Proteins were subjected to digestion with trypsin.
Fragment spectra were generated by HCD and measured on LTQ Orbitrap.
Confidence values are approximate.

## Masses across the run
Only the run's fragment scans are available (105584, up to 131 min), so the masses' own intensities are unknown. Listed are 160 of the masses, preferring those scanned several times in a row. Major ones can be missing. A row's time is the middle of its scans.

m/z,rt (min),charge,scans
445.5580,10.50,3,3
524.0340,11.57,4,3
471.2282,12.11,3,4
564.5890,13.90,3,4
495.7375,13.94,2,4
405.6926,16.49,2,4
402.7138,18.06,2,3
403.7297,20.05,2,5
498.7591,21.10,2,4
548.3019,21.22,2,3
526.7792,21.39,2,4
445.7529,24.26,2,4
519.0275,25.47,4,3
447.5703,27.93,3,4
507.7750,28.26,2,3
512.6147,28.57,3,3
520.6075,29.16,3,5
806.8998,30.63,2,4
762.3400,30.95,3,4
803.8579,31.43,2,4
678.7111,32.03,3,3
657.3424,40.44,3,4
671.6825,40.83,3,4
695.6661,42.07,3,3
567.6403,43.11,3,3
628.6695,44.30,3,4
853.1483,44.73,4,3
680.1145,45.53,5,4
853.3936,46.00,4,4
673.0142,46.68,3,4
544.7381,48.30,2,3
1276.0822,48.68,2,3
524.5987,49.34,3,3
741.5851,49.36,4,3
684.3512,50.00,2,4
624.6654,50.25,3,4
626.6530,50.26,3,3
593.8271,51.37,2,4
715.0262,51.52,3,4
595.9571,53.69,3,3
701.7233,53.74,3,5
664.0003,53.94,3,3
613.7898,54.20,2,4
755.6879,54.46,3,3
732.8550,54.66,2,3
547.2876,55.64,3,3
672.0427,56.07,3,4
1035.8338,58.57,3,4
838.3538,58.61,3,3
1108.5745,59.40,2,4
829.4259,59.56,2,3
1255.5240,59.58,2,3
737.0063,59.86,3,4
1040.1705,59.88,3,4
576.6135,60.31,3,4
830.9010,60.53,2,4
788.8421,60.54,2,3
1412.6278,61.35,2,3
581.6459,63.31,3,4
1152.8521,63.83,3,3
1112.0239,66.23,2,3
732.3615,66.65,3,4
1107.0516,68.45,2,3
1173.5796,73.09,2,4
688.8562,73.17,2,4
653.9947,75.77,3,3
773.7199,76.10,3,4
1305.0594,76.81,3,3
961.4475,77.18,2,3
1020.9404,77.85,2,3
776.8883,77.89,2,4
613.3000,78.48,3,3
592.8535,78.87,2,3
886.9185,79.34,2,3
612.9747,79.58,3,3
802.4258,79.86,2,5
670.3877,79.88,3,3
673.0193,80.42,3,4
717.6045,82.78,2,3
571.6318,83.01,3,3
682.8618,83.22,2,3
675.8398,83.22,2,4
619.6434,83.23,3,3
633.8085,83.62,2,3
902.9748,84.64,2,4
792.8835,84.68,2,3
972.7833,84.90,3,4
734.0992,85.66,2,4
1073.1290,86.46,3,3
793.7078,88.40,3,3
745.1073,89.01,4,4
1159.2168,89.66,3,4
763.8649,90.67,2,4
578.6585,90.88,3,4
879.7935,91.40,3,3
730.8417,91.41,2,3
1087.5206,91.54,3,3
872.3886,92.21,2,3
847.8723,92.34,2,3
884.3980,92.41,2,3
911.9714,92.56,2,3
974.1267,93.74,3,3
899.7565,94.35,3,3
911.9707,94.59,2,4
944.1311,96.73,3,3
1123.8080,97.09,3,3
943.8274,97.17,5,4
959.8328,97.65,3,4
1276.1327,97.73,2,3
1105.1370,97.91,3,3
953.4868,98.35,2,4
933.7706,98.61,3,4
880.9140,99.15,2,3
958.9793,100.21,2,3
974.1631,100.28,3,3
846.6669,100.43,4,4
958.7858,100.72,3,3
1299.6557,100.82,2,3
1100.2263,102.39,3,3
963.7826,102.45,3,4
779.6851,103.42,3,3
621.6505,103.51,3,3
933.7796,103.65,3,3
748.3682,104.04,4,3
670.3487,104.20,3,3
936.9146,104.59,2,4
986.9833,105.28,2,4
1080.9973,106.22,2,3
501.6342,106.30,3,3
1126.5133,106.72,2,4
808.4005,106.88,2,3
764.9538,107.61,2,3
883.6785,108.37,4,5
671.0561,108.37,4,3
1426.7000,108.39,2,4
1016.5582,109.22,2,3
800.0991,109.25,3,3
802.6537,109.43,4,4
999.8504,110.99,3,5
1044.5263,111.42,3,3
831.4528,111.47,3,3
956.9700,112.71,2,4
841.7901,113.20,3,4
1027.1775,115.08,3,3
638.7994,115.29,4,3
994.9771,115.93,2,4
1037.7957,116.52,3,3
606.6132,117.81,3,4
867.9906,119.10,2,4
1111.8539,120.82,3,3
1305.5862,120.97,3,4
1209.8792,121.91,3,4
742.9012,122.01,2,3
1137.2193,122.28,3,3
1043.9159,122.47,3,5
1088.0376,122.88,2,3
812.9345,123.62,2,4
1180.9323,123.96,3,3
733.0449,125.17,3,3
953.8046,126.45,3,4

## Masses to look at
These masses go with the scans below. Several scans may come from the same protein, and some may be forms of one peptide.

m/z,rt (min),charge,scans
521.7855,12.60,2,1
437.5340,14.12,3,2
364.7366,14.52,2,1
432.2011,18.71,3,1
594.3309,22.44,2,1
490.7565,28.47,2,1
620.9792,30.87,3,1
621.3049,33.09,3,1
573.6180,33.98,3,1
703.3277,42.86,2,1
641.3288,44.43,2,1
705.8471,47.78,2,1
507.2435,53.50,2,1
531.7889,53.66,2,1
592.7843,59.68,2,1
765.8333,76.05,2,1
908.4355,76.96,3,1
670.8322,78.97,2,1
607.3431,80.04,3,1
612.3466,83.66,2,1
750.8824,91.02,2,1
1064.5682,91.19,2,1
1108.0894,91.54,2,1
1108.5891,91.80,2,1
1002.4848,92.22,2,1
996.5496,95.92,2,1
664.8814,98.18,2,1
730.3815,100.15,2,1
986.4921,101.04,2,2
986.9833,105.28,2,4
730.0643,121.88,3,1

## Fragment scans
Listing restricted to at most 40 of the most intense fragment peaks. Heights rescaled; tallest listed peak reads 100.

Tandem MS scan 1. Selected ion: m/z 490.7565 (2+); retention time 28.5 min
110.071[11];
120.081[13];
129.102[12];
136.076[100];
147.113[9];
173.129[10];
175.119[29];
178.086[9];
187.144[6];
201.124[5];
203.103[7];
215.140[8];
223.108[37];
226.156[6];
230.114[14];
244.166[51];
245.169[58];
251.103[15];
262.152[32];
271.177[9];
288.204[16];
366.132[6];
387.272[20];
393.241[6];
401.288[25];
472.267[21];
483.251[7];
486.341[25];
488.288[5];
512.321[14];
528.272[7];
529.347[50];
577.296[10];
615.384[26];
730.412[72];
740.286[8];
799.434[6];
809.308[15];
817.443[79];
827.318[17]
Shortlist:
#1 YSDEVVLR [high]
Fragment annotation: imm Y 136.08, y7 817.44, y6 730.41, a2 223.11, y1 175.12, y5 615.38, y4 486.34, y3 387.27, y2 288.20, b2 251.10, y2-NH3 271.18, y7-H2O 799.43, b3 366.13

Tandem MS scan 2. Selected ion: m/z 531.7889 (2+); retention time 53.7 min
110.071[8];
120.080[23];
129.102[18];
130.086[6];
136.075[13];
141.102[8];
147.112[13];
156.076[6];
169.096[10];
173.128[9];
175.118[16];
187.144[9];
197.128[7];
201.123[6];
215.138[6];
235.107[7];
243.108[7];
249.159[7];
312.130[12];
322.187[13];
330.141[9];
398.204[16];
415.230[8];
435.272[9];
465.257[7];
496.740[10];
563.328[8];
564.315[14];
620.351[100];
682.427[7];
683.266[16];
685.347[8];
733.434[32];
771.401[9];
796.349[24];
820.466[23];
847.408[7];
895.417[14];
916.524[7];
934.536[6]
Shortlist:
#1 AGNSIGQLFR [high]
Fragment annotation: y5 620.35, y6 733.43, imm F 120.08, y7 820.47, y1 175.12, y2 322.19, b4-H2O 312.13, int SI-CO 173.13, b4 330.14, y3 435.27, y4 563.33, b3 243.11, int SI 201.12

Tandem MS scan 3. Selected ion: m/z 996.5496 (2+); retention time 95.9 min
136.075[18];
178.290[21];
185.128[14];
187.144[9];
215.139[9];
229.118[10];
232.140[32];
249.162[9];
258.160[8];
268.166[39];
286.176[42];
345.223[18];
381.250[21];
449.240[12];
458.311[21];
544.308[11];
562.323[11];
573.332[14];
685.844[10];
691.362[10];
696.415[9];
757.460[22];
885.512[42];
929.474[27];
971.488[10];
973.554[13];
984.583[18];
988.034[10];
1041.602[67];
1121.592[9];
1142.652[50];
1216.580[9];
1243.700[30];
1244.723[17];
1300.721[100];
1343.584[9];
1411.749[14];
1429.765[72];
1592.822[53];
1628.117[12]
Shortlist:
#1 IATLYEGTTGVQALDLIGR selected as M+1 [high]
Fragment annotation: y13 1300.72, y14 1429.77, y10 1041.60, y15 1592.82, y11 1142.65, y8 885.51, b3 286.18, b3-H2O 268.17, y2 232.14, y12 1243.70, y7 757.46, b4-H2O 381.25, y4 458.31, y3 345.22, imm Y 136.08, y9 984.58, b2 185.13, y5 573.33, y14-H2O 1411.75, int ATLY 449.24, b5 562.32, b5-H2O 544.31, int LD 229.12, b6 691.36, int TL-CO 187.14, int TL 215.14

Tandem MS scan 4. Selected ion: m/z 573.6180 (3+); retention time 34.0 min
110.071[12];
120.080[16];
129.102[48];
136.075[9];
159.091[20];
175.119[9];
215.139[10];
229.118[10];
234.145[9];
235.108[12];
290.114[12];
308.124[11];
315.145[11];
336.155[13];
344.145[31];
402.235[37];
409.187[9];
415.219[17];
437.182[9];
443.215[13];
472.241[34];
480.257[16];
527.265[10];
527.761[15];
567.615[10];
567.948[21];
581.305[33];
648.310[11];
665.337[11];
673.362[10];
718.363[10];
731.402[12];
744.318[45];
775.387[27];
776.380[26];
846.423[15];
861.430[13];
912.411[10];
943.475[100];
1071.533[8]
Shortlist:
#1 KFDAWQPAGHTGTFR [high]
Fragment annotation: y9 943.48, y9++ 472.24, y5 581.31, y7 775.39, b6 776.38, parent-NH3+++ 567.95, imm W 159.09, imm F 120.08, y4 480.26, y8 846.42, y10-NH3++ 527.76, imm H 110.07, b5 648.31, int WQ 315.15, parent-H2O+++ 567.62, y10-H2O++ 527.27, y6 718.36, y1 175.12, y10 1071.53

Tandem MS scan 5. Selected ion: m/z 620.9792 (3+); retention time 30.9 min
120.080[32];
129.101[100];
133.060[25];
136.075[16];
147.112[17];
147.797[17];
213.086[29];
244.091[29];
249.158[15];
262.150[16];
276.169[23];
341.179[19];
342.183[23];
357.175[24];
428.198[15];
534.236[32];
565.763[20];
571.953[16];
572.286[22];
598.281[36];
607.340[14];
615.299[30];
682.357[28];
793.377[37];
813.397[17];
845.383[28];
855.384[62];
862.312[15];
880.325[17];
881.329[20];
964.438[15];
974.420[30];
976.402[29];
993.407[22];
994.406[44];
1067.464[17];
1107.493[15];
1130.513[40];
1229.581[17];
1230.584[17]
Shortlist:
#1 FKNEIVGVEGHDANGFK [fairly high]
Fragment annotation: y1-H2O 129.10, y11 1130.51, y15++ 793.38, imm F 120.08, y9 974.42, y12++ 615.30, y8 845.38, int NEI 357.18, b2 276.17, y16+++ isotope 572.29, y11++ 565.76, y12 isotope 1230.58, y1 147.11, y12 1229.58, y16+++ 571.95

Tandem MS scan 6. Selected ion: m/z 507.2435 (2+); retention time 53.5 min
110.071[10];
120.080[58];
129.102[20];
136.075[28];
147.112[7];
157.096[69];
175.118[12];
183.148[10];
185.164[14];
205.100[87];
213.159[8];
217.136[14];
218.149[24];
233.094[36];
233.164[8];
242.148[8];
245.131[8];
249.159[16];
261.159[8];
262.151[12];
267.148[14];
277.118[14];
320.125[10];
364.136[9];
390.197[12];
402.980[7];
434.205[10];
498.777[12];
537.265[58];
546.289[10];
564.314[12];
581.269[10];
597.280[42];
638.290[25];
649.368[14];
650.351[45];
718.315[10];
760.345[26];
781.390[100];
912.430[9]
Shortlist:
#1 TMMIFGDAK [high]
Fragment annotation: y7 781.39, a2 205.10, imm F 120.08, y5 537.27, y6 650.35, b2 233.09, y2 218.15, y1-H2O 129.10, int MI-CO 217.14, y4 390.20, int FGD 320.13, b3 364.14, y8 912.43, int MI 245.13, int IF-CO 233.16, int IF 261.16, y1 147.11

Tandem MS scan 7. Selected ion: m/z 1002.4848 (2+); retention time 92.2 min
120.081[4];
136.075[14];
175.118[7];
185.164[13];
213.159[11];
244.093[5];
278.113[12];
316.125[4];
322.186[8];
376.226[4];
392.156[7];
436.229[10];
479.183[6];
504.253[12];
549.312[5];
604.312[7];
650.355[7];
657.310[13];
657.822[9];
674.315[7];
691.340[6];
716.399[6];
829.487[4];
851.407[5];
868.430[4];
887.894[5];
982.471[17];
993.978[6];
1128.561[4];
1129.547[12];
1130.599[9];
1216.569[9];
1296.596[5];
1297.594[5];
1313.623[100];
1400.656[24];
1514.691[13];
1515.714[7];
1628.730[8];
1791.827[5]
Shortlist:
#1 LVYNNSPSFNW[Dioxidation]TLNFR [fairly high]
Fragment annotation: y10 1313.62, y11 1400.66, y7 982.47, imm Y 136.08, y10++ 657.31, y12 1514.69, a2 185.16, y8 1129.55, int YN 278.11, b2 213.16, y3 436.23, y9 1216.57, y2 322.19, y13 1628.73, b6-NH3 674.32, int YNN 392.16, y1 175.12, y5 650.36, b5 604.31, b6 691.34, parent-NH3++ 993.98, y4 549.31, y6-NH3 851.41, y14-NH3++ 887.89, y10-NH3 isotope 1297.59, y10-NH3 1296.60, imm F 120.08, b3 376.23, int NNS 316.13, y6 868.43

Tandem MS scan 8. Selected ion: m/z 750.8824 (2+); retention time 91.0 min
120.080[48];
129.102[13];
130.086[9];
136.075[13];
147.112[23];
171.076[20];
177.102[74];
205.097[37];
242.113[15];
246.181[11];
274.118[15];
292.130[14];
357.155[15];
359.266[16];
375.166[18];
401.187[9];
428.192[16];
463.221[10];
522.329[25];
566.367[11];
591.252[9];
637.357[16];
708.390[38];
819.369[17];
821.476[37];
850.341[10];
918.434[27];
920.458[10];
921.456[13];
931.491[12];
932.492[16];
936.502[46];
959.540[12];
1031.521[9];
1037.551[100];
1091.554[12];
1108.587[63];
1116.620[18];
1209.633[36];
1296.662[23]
Shortlist:
#1 GFSTATDLADYLVK [high]
Fragment annotation: y9 1037.55, a2 177.10, y10 1108.59, imm F 120.08, y8 936.50, y6 708.39, b2 205.10, y7 821.48, y11 1209.63, y4 522.33, y12 1296.66, y1 147.11, b4-H2O 375.17, y3 359.27, y5 637.36, b3-H2O 274.12, b3 292.13, imm Y 136.08, y1-H2O 129.10, y10-NH3 1091.55, y2 246.18, int LADY 463.22, y1-NH3 130.09

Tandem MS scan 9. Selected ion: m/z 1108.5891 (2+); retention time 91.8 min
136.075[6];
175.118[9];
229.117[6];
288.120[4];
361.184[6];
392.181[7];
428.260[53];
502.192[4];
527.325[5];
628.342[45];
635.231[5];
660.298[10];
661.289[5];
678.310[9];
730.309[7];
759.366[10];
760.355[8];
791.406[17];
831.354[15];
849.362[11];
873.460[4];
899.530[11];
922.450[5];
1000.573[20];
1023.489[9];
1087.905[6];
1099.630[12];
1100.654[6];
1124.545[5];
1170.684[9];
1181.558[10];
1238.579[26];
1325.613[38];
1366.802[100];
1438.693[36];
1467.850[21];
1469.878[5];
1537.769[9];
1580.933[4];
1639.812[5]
Shortlist:
#1 EASMTDLTPVAVTGTLTVPVGR selected as M+1 [high]
Fragment annotation: y14 1366.80, y4 428.26, y15 1467.85, y10 1000.57, b8-H2O 831.35, y11 1099.63, y9 899.53, b8 849.36, y12 1170.68, y1 175.12, b7-H2O 730.31, int DL 229.12, b6 635.23, y5 527.33, y16 1580.93, b5-H2O 502.19, b3 288.12

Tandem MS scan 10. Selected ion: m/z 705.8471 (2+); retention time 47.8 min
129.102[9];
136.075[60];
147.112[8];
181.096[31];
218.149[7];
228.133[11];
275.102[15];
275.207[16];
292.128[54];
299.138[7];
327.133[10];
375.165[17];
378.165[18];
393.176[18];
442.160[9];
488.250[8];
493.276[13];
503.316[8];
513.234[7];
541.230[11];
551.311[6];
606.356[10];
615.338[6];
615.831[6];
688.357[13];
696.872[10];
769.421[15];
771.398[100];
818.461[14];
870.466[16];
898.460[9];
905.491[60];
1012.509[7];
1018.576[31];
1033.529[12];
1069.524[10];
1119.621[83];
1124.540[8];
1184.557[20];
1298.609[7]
Shortlist:
#1 VDYYVPAAEVER [medium]
Fragment annotation: y7 771.40, imm Y 136.08, b3 378.17, y8 870.47, y9 1033.53, b4 541.23, int DYY 442.16, a4 513.23

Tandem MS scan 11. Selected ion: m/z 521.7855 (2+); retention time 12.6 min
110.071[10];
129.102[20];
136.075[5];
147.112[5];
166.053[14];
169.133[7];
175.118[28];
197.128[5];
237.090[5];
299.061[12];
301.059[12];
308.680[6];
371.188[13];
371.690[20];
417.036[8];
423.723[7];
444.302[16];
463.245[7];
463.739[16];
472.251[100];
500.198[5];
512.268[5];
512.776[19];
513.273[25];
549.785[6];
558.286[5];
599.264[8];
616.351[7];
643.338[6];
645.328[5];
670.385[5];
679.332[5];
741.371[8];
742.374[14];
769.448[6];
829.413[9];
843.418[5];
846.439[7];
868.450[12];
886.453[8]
Shortlist:
#1 VPTEGDLRR [high]
Fragment annotation: y8++ 472.25, y1 175.12, parent-NH3++ 513.27, parent-H2O++ 512.78, y8-NH3++ 463.74, y3 444.30, b8 868.45, y7-NH3 829.41, b6 599.26, y5 616.35, y7++ 423.72, a2 169.13, y7 846.44, y8-H2O++ 463.25, y5++ 308.68, b2 197.13, int PTEGD 500.20

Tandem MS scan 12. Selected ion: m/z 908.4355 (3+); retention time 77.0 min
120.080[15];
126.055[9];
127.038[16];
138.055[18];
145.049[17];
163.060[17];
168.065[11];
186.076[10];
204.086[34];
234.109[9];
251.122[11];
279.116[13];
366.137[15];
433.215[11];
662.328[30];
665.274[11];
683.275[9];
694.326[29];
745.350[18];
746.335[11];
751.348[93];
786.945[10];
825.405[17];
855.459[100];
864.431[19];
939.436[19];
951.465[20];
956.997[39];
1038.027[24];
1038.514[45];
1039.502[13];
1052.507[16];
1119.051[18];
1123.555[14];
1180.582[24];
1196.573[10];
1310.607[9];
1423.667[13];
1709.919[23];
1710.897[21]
Shortlist:
#1 IQ[Deamidated]SGEYAKM[Oxidation]FIQEGALNYPSMTAR selected as M+1 [low]
#2 IQSGEYAKM[Oxidation]FIQ[Deamidated]EGALNYPSMTAR selected as M+1 [very low]
#3 IQSGEYAKM[Oxidation]FIQEGALNYPSMTAR selected as M+2 [very low]
Fragment annotation, taking the likeliest candidate: y6 662.33, y11 1180.58, y8 939.44, y7 825.41, y9 1052.51, imm F 120.08, y10 1123.56

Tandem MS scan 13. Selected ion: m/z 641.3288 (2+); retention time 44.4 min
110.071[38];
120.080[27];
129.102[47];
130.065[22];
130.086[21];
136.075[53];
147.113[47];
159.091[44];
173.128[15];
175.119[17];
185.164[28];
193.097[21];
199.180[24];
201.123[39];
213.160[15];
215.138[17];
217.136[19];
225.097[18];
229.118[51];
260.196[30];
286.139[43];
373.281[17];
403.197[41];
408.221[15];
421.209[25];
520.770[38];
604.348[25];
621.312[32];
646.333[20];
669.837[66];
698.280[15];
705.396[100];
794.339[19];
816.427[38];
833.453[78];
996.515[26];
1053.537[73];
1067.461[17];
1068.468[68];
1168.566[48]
Shortlist:
#1 LDGYQTC[Carbamidomethyl]ALIK [high]
Fragment annotation: y6 705.40, y7 833.45, y9 1053.54, imm Y 136.08, b2 229.12, y10 1168.57, y1 147.11, y1-H2O 129.10, b3 286.14, a2 201.12, y7-NH3 816.43, y2 260.20, y8 996.52, y5 604.35, y1-NH3 130.09, y3 373.28, y7-H2O++ 408.22

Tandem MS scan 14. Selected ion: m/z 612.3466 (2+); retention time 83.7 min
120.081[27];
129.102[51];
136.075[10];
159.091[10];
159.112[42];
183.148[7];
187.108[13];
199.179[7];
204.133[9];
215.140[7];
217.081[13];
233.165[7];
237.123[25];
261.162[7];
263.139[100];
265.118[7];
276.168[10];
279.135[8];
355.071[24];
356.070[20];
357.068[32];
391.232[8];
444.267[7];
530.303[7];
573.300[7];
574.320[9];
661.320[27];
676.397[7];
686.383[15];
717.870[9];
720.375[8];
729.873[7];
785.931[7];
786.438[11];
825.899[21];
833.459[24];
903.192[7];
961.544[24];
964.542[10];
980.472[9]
Shortlist:
#1 KMALELFKPF [high]
Fragment annotation: y2 263.14, imm F 120.08, b8 961.54, b7 833.46, b6 686.38, y8 964.54, y3 391.23, b4 444.27, b5 573.30

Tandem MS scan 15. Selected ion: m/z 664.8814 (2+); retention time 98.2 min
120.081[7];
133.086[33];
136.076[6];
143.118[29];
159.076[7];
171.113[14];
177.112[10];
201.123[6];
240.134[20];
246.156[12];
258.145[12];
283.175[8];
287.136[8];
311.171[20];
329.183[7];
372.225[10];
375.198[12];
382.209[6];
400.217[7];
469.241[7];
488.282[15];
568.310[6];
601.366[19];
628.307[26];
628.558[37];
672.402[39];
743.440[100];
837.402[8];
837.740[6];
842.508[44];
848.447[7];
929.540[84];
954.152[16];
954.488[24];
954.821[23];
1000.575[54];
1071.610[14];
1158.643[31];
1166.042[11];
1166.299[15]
Shortlist:
#1 GISAASVAALLEAR [high]
Fragment annotation: y7 743.44, y9 929.54, y10 1000.58, y8 842.51, y6 672.40, y12 1158.64, a2 143.12, b4-H2O 311.17, b3-H2O 240.13, y5 601.37, y4 488.28, y11 1071.61, b2 171.11, y2 246.16, y3 375.20, b3 258.15, y7++ 372.23, b6-H2O 469.24, b5 400.22, int SA 159.08, b4 329.18, b7-H2O 568.31, int IS 201.12, b5-H2O 382.21

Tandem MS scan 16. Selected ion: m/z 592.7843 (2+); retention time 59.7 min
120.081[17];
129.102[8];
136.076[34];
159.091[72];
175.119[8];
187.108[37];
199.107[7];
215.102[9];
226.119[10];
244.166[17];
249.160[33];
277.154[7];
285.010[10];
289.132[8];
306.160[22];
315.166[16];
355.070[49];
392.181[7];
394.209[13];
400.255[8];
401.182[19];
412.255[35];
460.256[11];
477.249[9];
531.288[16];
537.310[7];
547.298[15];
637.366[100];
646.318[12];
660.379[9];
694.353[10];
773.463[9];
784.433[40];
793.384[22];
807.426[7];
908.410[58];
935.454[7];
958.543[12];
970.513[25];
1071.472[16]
Shortlist:
#1 LYDFDLENR [high]
Fragment annotation: y7 908.41, imm Y 136.08, a2 249.16, y6 793.38, y3-NH3 401.18, imm F 120.08, y4 531.29, y8 1071.47, y5 646.32, y1 175.12, b3 392.18, b2 277.15

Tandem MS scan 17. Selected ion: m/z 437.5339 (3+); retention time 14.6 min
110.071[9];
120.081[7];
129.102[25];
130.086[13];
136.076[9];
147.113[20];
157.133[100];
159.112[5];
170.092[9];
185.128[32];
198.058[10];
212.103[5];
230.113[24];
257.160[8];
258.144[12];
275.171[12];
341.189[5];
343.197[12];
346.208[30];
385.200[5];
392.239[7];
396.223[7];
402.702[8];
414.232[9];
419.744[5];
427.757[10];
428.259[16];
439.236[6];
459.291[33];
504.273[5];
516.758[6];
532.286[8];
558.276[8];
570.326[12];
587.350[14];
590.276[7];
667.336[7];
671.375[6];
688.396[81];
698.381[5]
Shortlist:
#1 MM[Oxidation]LDHYQQTK [medium]
#2 MM[Oxidation]LDHYQTQK [very low]
#3 M[Oxidation]MLDHYQQTK [very low]
Fragment annotation, taking the likeliest candidate: y1-H2O 129.10, y1 147.11, y1-NH3 130.09, imm Y 136.08, imm H 110.07, y9-CH4SO++ 558.28, y6++ 402.70, y5 667.34, y9++ 590.28, y8++ 516.76, y4 504.27
Probably mixed in: ALTQIAQK, 2+, precursor 436.76. Ions: b2 185.13, y2 275.17, y3 346.21, b4 414.23, y4 459.29, y5 587.35, y6 688.40

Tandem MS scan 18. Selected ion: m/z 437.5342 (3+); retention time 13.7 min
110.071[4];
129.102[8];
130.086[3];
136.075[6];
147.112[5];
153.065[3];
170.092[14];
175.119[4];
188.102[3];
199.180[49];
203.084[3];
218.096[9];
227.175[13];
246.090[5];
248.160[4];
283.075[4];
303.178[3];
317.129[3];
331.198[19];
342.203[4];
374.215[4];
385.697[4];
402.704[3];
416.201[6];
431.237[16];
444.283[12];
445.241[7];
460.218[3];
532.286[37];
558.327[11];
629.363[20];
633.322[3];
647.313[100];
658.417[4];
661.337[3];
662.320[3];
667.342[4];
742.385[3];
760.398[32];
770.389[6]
Shortlist:
#1 M[Oxidation]MLDHYQQTK [low]
#2 MM[Oxidation]LDHYQQTK [very low]
Fragment annotation, taking the likeliest candidate: y1-H2O 129.10, parent-CH4SO+++ 416.20, imm Y 136.08, y1 147.11, imm H 110.07, y5 667.34, y2 248.16, y7++ 460.22, y6++ 402.70, y1-NH3 130.09

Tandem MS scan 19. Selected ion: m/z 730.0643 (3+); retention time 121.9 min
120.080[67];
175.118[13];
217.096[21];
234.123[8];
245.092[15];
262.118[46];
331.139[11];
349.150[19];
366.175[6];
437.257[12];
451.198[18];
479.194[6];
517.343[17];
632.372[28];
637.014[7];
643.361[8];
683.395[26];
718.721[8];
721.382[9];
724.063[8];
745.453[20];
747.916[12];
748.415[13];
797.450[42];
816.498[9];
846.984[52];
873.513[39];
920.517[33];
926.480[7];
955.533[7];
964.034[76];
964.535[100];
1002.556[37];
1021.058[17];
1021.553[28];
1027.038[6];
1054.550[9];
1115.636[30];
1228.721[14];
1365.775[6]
Shortlist:
#1 FNSFVVEHLLEGAIDTLKR [high]
Fragment annotation: y17++ isotope 964.54, y17++ 964.03, imm F 120.08, y15++ 846.98, b2 262.12, y14++ 797.45, y8 873.51, y9 1002.56, y16++ 920.52, y10 1115.64, y5 632.37, y18++ isotope 1021.55, y12++ 683.40, y6 745.45, b3 349.15, y18++ 1021.06, y4 517.34, b2-NH3 245.09, y11 1228.72, y1 175.12, y13++ isotope 748.42, y8++ 437.26, y13++ 747.92, b3-H2O 331.14, y7 816.50, a2 234.12, parent-H2O+++ 724.06, b4-NH3 479.19, y12 1365.78, int VEH 366.18

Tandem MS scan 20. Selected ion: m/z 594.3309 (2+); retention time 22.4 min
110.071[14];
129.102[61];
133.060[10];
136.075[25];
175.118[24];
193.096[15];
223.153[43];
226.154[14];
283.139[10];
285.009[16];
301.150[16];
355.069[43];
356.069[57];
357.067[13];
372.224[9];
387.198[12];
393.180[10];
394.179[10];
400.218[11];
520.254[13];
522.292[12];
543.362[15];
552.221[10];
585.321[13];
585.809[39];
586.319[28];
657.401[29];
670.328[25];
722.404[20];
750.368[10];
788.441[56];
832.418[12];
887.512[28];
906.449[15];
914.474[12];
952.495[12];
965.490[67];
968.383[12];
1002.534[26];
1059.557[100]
Shortlist:
#1 KGDVMNAVVVR [high]
Fragment annotation: y10 1059.56, y7 788.44, parent-NH3++ 585.81, y6 657.40, y8 887.51, y9 1002.53, y1 175.12, b3 301.15, y5 543.36, parent-H2O++ 585.32, b9 914.47, b4 400.22, b3-H2O 283.14, a4 372.22

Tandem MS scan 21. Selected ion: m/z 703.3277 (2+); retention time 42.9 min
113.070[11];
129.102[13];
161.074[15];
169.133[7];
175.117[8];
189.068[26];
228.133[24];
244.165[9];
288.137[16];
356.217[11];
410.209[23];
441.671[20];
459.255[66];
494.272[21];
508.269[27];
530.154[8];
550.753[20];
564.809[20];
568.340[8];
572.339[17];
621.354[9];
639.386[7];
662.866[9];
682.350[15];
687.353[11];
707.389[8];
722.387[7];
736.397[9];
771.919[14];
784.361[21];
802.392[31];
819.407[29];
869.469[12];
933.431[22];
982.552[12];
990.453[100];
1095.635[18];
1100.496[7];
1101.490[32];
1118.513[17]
Shortlist:
#1 GMVQGMDDLPGGTK [high]
Fragment annotation: y10 990.45, y5 459.26, y8 802.39, b2 189.07, int VQ 228.13, y9 933.43, y11-H2O++ 550.75, y11 1118.51, y6 572.34, b3 288.14, a2 161.07, y1-H2O 129.10, y11-H2O 1100.50

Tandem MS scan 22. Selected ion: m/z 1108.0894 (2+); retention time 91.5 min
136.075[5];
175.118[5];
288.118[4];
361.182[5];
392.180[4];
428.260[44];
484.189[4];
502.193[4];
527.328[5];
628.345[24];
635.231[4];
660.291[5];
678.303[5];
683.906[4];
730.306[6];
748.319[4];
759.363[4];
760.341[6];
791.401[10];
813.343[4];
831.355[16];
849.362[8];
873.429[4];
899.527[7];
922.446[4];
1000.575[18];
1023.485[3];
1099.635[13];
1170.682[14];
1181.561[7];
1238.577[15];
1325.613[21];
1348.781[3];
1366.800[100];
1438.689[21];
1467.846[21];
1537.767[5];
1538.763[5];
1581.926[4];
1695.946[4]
Shortlist:
#1 EASMTDLTPVAVTGTLTVPVGR [high]
Fragment annotation: y14 1366.80, y4 428.26, y15 1467.85, y10 1000.58, b8-H2O 831.36, y12 1170.68, y11 1099.64, b8 849.36, y9 899.53, b7-H2O 730.31, y5 527.33, y1 175.12, b6 635.23, y17 1695.95, y14++ 683.91, b5-H2O 502.19, b7 748.32, b3 288.12, y14-H2O 1348.78
Probably mixed in: DLYANTVLSGGTTMYPGIADR, 2+, precursor 1108.04. Ions: y3 361.18, b3 392.18, b6 678.30, y7 791.40, y8 922.45, y9 1023.49, y11 1181.56, y12 1238.58, y13 1325.61, y14 1438.69, y15 1537.77

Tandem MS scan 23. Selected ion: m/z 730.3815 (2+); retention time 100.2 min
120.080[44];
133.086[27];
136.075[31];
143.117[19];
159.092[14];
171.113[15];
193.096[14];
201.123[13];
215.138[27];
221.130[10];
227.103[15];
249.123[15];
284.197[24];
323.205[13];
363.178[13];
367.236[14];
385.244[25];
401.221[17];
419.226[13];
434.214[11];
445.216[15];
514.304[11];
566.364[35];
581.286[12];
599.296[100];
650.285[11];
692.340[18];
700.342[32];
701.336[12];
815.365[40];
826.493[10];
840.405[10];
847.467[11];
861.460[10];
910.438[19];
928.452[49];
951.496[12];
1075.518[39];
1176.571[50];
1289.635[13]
Shortlist:
#1 GIITFLDTPGHAAF [high]
Fragment annotation: y6 599.30, y11 1176.57, y9 928.45, imm F 120.08, y8 815.37, y10 1075.52, y7 700.34, int IT 215.14, b4 385.24, b3 284.20, a2 143.12, y9-H2O 910.44, y4 445.22, int TF 249.12, b2 171.11, b4-H2O 367.24, y12 1289.64, int PGHA 363.18, int PGHAA 434.21, b5-H2O 514.30, int TF-CO 221.13, b8 861.46

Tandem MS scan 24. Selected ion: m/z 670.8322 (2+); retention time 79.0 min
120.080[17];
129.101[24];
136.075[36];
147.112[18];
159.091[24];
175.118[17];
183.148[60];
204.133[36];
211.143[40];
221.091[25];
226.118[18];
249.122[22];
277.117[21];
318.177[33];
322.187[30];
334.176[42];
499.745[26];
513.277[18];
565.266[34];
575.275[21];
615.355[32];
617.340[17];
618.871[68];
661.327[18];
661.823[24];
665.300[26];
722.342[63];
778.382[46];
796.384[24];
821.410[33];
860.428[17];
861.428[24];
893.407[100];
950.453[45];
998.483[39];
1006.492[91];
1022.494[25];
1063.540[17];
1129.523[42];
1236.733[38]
Shortlist:
#1 EFIEVFAEEAR selected as M+1 [high]
Fragment annotation: y6 722.34, y8 950.45, int VFA 318.18, y7 821.41, parent-H2O++ isotope 661.82, a2 249.12, b2 277.12, y5 575.28, parent-H2O++ 661.33, y1 175.12, imm F 120.08, y9 1063.54

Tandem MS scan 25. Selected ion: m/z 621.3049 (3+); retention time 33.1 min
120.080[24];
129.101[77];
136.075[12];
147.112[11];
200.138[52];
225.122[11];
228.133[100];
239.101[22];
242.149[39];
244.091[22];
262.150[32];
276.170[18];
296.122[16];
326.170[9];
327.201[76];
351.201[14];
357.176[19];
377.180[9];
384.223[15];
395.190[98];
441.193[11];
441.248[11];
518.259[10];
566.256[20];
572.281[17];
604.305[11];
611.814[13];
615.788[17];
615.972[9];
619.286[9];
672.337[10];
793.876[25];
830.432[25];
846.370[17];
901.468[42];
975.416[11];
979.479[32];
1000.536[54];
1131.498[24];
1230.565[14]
Compared with scan 5, this peptide measures about 0.98 Da heavier. Shared peaks include that scan's b2 and y1. Moved by the same mass, divided by the ion's charge: scan 5's y8 to 846.37, y9 to 975.42, y11 to 1131.50, y11++ to 566.26, y12 to 1230.57.
Shortlist:
#1 FKNEIVGVEGHDAN[Deamidated]GFK [fairly high]
Fragment annotation: y1-H2O 129.10, y15++ 793.88, imm F 120.08, y11 1131.50, y11++ 566.26, b2 276.17, y8 846.37, y12++ 615.79, y16+++ 572.28, y12 1230.57, y3 351.20, y9 975.42, y1 147.11, y13++ 672.34

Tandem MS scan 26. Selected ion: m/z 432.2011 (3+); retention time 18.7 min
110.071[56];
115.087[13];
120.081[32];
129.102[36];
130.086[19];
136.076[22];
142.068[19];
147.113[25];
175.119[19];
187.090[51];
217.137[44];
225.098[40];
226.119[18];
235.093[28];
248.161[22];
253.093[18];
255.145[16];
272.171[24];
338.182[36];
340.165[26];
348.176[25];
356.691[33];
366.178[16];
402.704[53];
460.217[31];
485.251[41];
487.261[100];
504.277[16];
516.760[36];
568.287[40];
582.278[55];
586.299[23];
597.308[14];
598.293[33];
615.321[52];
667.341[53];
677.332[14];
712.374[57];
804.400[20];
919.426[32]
Shortlist:
#1 MMLDHYQQTK [high]
Fragment annotation: imm H 110.07, y9++ 582.28, y5 667.34, y6++ 402.70, y1-H2O 129.10, y8++ 516.76, y7 919.43, y7++ 460.22, a2 235.09, a3 348.18, y1 147.11, imm Y 136.08, y2 248.16, y6 804.40, y1-NH3 130.09, y4 504.28, int LDH 366.18

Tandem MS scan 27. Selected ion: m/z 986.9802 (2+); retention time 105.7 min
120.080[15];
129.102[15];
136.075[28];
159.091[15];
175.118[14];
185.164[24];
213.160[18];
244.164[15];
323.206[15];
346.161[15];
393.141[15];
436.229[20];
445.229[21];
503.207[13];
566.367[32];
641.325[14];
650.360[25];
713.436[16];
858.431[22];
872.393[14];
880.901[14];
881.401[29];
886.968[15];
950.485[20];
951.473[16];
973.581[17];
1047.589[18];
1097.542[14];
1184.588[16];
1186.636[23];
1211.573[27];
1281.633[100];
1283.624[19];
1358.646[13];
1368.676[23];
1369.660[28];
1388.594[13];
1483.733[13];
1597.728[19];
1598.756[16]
Compared with scan 7, the neutral mass is about 31.01 Da lighter. The peaks in common include scan 7's b2, y1, y3 and y5. Shifted by that mass: that scan's y13 to 1597.73.
Shortlist:
#1 LVYN[Deamidated]NSPSFNWTLNFR [low]
#2 LVYNN[Deamidated]SPSFNWTLNFR [low]
Fragment annotation, taking the likeliest candidate: y10 1281.63, y14++ isotope 881.40, imm Y 136.08, y5 650.36, a2 185.16, y11 1368.68, y3 436.23, y7 950.49, y13 1597.73, b2 213.16, y9 1184.59, int YN[Deamidated]N 393.14, imm F 120.08, imm W 159.09, y14-NH3++ 872.39, y10++ 641.33, y1 175.12, y14++ 880.90, y8 1097.54

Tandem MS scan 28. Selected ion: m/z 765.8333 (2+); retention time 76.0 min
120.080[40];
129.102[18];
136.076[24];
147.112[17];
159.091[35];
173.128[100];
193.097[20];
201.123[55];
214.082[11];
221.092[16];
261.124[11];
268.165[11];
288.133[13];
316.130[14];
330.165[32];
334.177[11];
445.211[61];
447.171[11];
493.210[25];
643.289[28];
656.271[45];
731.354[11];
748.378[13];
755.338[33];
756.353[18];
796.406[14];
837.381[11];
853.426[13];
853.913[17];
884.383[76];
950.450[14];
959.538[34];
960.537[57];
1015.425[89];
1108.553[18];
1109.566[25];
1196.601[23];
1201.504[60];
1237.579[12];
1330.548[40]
Shortlist:
#1 SIEWMEVYC[Carbamidomethyl]GEK [high]
Fragment annotation: a2 173.13, y8 1015.43, y7 884.38, y9 1201.50, b2 201.12, y5 656.27, y10 1330.55, imm W 159.09, y6 755.34, b3 330.17, y4 493.21, imm Y 136.08, y1-H2O 129.10, y1 147.11, int EW 316.13, int EW-CO 288.13, int EWM 447.17

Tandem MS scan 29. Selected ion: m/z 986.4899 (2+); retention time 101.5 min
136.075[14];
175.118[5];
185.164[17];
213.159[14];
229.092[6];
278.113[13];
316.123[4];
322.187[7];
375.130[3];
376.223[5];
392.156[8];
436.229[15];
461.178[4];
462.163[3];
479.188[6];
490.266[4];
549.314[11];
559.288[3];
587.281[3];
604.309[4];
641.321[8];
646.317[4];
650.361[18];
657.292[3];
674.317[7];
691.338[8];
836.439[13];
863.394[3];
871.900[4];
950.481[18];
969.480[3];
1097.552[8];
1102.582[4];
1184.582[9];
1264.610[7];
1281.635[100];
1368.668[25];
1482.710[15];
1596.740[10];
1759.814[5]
Compared with scan 7, the neutral mass is about 31.99 Da lighter. Recurring here: that scan's b3, b5, b6, y1, y2, y3, y4 and y5. Shifted by that mass: scan 7's y6 to 836.44, y7 to 950.48, y8 to 1097.55, y9 to 1184.58, y10 to 1281.64.
Shortlist:
#1 LVYNNSPSFNWTLNFR [high]
Fragment annotation: y10 1281.64, y11 1368.67, y5 650.36, y7 950.48, a2 185.16, y3 436.23, y12 1482.71, b2 213.16, imm Y 136.08, int YN 278.11, y6 836.44, y4 549.31, y13 1596.74, y9 1184.58, y10++ 641.32, y8 1097.55, b6 691.34, int YNN 392.16, y10-NH3 1264.61, y2 322.19, b6-NH3 674.32, int YNNS 479.19, int NN 229.09, y1 175.12, y14 1759.81, b3 376.22, y14-NH3++ 871.90, int NNS 316.12, b4 490.27, b5 604.31, b5-NH3 587.28

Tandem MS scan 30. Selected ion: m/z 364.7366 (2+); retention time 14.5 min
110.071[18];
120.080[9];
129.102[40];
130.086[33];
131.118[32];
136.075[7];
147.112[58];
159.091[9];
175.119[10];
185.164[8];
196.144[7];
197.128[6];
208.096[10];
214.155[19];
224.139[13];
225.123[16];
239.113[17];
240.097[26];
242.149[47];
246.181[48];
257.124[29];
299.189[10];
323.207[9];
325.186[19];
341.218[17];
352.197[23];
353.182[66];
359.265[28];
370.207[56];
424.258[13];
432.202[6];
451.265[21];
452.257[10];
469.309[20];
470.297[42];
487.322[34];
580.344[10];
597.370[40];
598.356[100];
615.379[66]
Shortlist:
#1 IAGQVIK [fairly high]
Fragment annotation: y6-NH3 598.36, b4-NH3 353.18, y6 615.38, y1 147.11, b4 370.21, b3 242.15, y4-NH3 470.30, y1-H2O 129.10, y4 487.32, y1-NH3 130.09, int AGQ 257.12, y3 359.27, b4-H2O 352.20, b5-H2O 451.27, y4-H2O 469.31, a3 214.16, int QVI 341.22, b3-H2O 224.14

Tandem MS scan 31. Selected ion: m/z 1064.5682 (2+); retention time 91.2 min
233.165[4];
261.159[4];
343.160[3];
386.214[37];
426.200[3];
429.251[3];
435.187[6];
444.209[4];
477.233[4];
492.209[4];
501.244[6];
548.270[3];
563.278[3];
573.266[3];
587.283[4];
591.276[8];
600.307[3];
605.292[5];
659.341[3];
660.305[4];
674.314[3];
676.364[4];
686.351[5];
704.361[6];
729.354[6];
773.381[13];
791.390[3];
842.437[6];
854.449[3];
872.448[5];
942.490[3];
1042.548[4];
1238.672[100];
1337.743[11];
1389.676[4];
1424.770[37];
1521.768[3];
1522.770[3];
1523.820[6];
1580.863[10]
Shortlist:
#1 IFTDAGVSVPVTVIEVDPNR [high]
Fragment annotation: y11 1238.67, y3 386.21, y13 1424.77, b8-H2O 773.38, y12 1337.74, y15 1580.86, int FTDA 435.19, y6 729.35, y4 501.24, b7 704.36, y7 842.44, b9-H2O 872.45, b6 605.29, b7-H2O 686.35, y9 1042.55, a7 676.36, b2 261.16, b4 477.23, a2 233.17, b6-H2O 587.28, b8 791.39, b5 548.27, int DAGV 343.16, y5 600.31, int VDPN 426.20

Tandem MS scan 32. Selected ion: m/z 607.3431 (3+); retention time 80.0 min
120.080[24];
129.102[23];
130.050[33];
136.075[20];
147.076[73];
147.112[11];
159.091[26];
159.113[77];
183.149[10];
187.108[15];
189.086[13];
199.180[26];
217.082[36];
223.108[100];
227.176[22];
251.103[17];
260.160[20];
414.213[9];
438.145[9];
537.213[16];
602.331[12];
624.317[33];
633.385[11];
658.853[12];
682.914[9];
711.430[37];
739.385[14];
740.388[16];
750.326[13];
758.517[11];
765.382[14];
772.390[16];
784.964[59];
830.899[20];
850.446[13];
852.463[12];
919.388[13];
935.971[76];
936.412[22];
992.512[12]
Shortlist:
#1 SYFGVDAAHIVVATLKK selected as M+1 [fairly high]
Fragment annotation: a2 223.11, y15++ 784.96, y14++ 711.43, imm F 120.08, y1-H2O 129.10, imm Y 136.08, b2 251.10, y7 758.52, y1 147.11, y12++ 633.39, y13++ 682.91

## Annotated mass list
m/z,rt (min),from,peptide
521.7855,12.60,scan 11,VPTEGDLRR
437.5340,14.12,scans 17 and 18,MM[Oxidation]LDHYQQTK (uncertain)
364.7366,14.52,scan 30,IAGQVIK
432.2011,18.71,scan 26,MMLDHYQQTK
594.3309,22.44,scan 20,KGDVMNAVVVR
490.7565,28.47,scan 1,YSDEVVLR
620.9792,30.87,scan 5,FKNEIVGVEGHDANGFK
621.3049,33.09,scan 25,FKNEIVGVEGHDAN[Deamidated]GFK
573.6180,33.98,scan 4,KFDAWQPAGHTGTFR
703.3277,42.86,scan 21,GMVQGMDDLPGGTK
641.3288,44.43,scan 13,LDGYQTC[Carbamidomethyl]ALIK
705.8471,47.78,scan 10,VDYYVPAAEVER (uncertain)
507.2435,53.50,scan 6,TMMIFGDAK
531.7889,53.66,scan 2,AGNSIGQLFR
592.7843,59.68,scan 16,LYDFDLENR
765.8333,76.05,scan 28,SIEWMEVYC[Carbamidomethyl]GEK
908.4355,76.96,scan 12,IQ[Deamidated]SGEYAKM[Oxidation]FIQEGALNYPSMTAR selected as M+1 (uncertain)
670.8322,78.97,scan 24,EFIEVFAEEAR selected as M+1
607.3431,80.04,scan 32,SYFGVDAAHIVVATLKK selected as M+1
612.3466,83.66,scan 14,KMALELFKPF
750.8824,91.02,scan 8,GFSTATDLADYLVK
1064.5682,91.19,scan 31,IFTDAGVSVPVTVIEVDPNR
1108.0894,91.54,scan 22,EASMTDLTPVAVTGTLTVPVGR
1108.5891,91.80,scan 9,EASMTDLTPVAVTGTLTVPVGR selected as M+1
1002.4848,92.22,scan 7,LVYNNSPSFNW[Dioxidation]TLNFR
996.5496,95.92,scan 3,IATLYEGTTGVQALDLIGR selected as M+1
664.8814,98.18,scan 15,GISAASVAALLEAR
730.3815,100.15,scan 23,GIITFLDTPGHAAF
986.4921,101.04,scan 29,LVYNNSPSFNWTLNFR
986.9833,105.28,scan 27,LVYN[Deamidated]NSPSFNWTLNFR (site uncertain)
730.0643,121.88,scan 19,FNSFVVEHLLEGAIDTLKR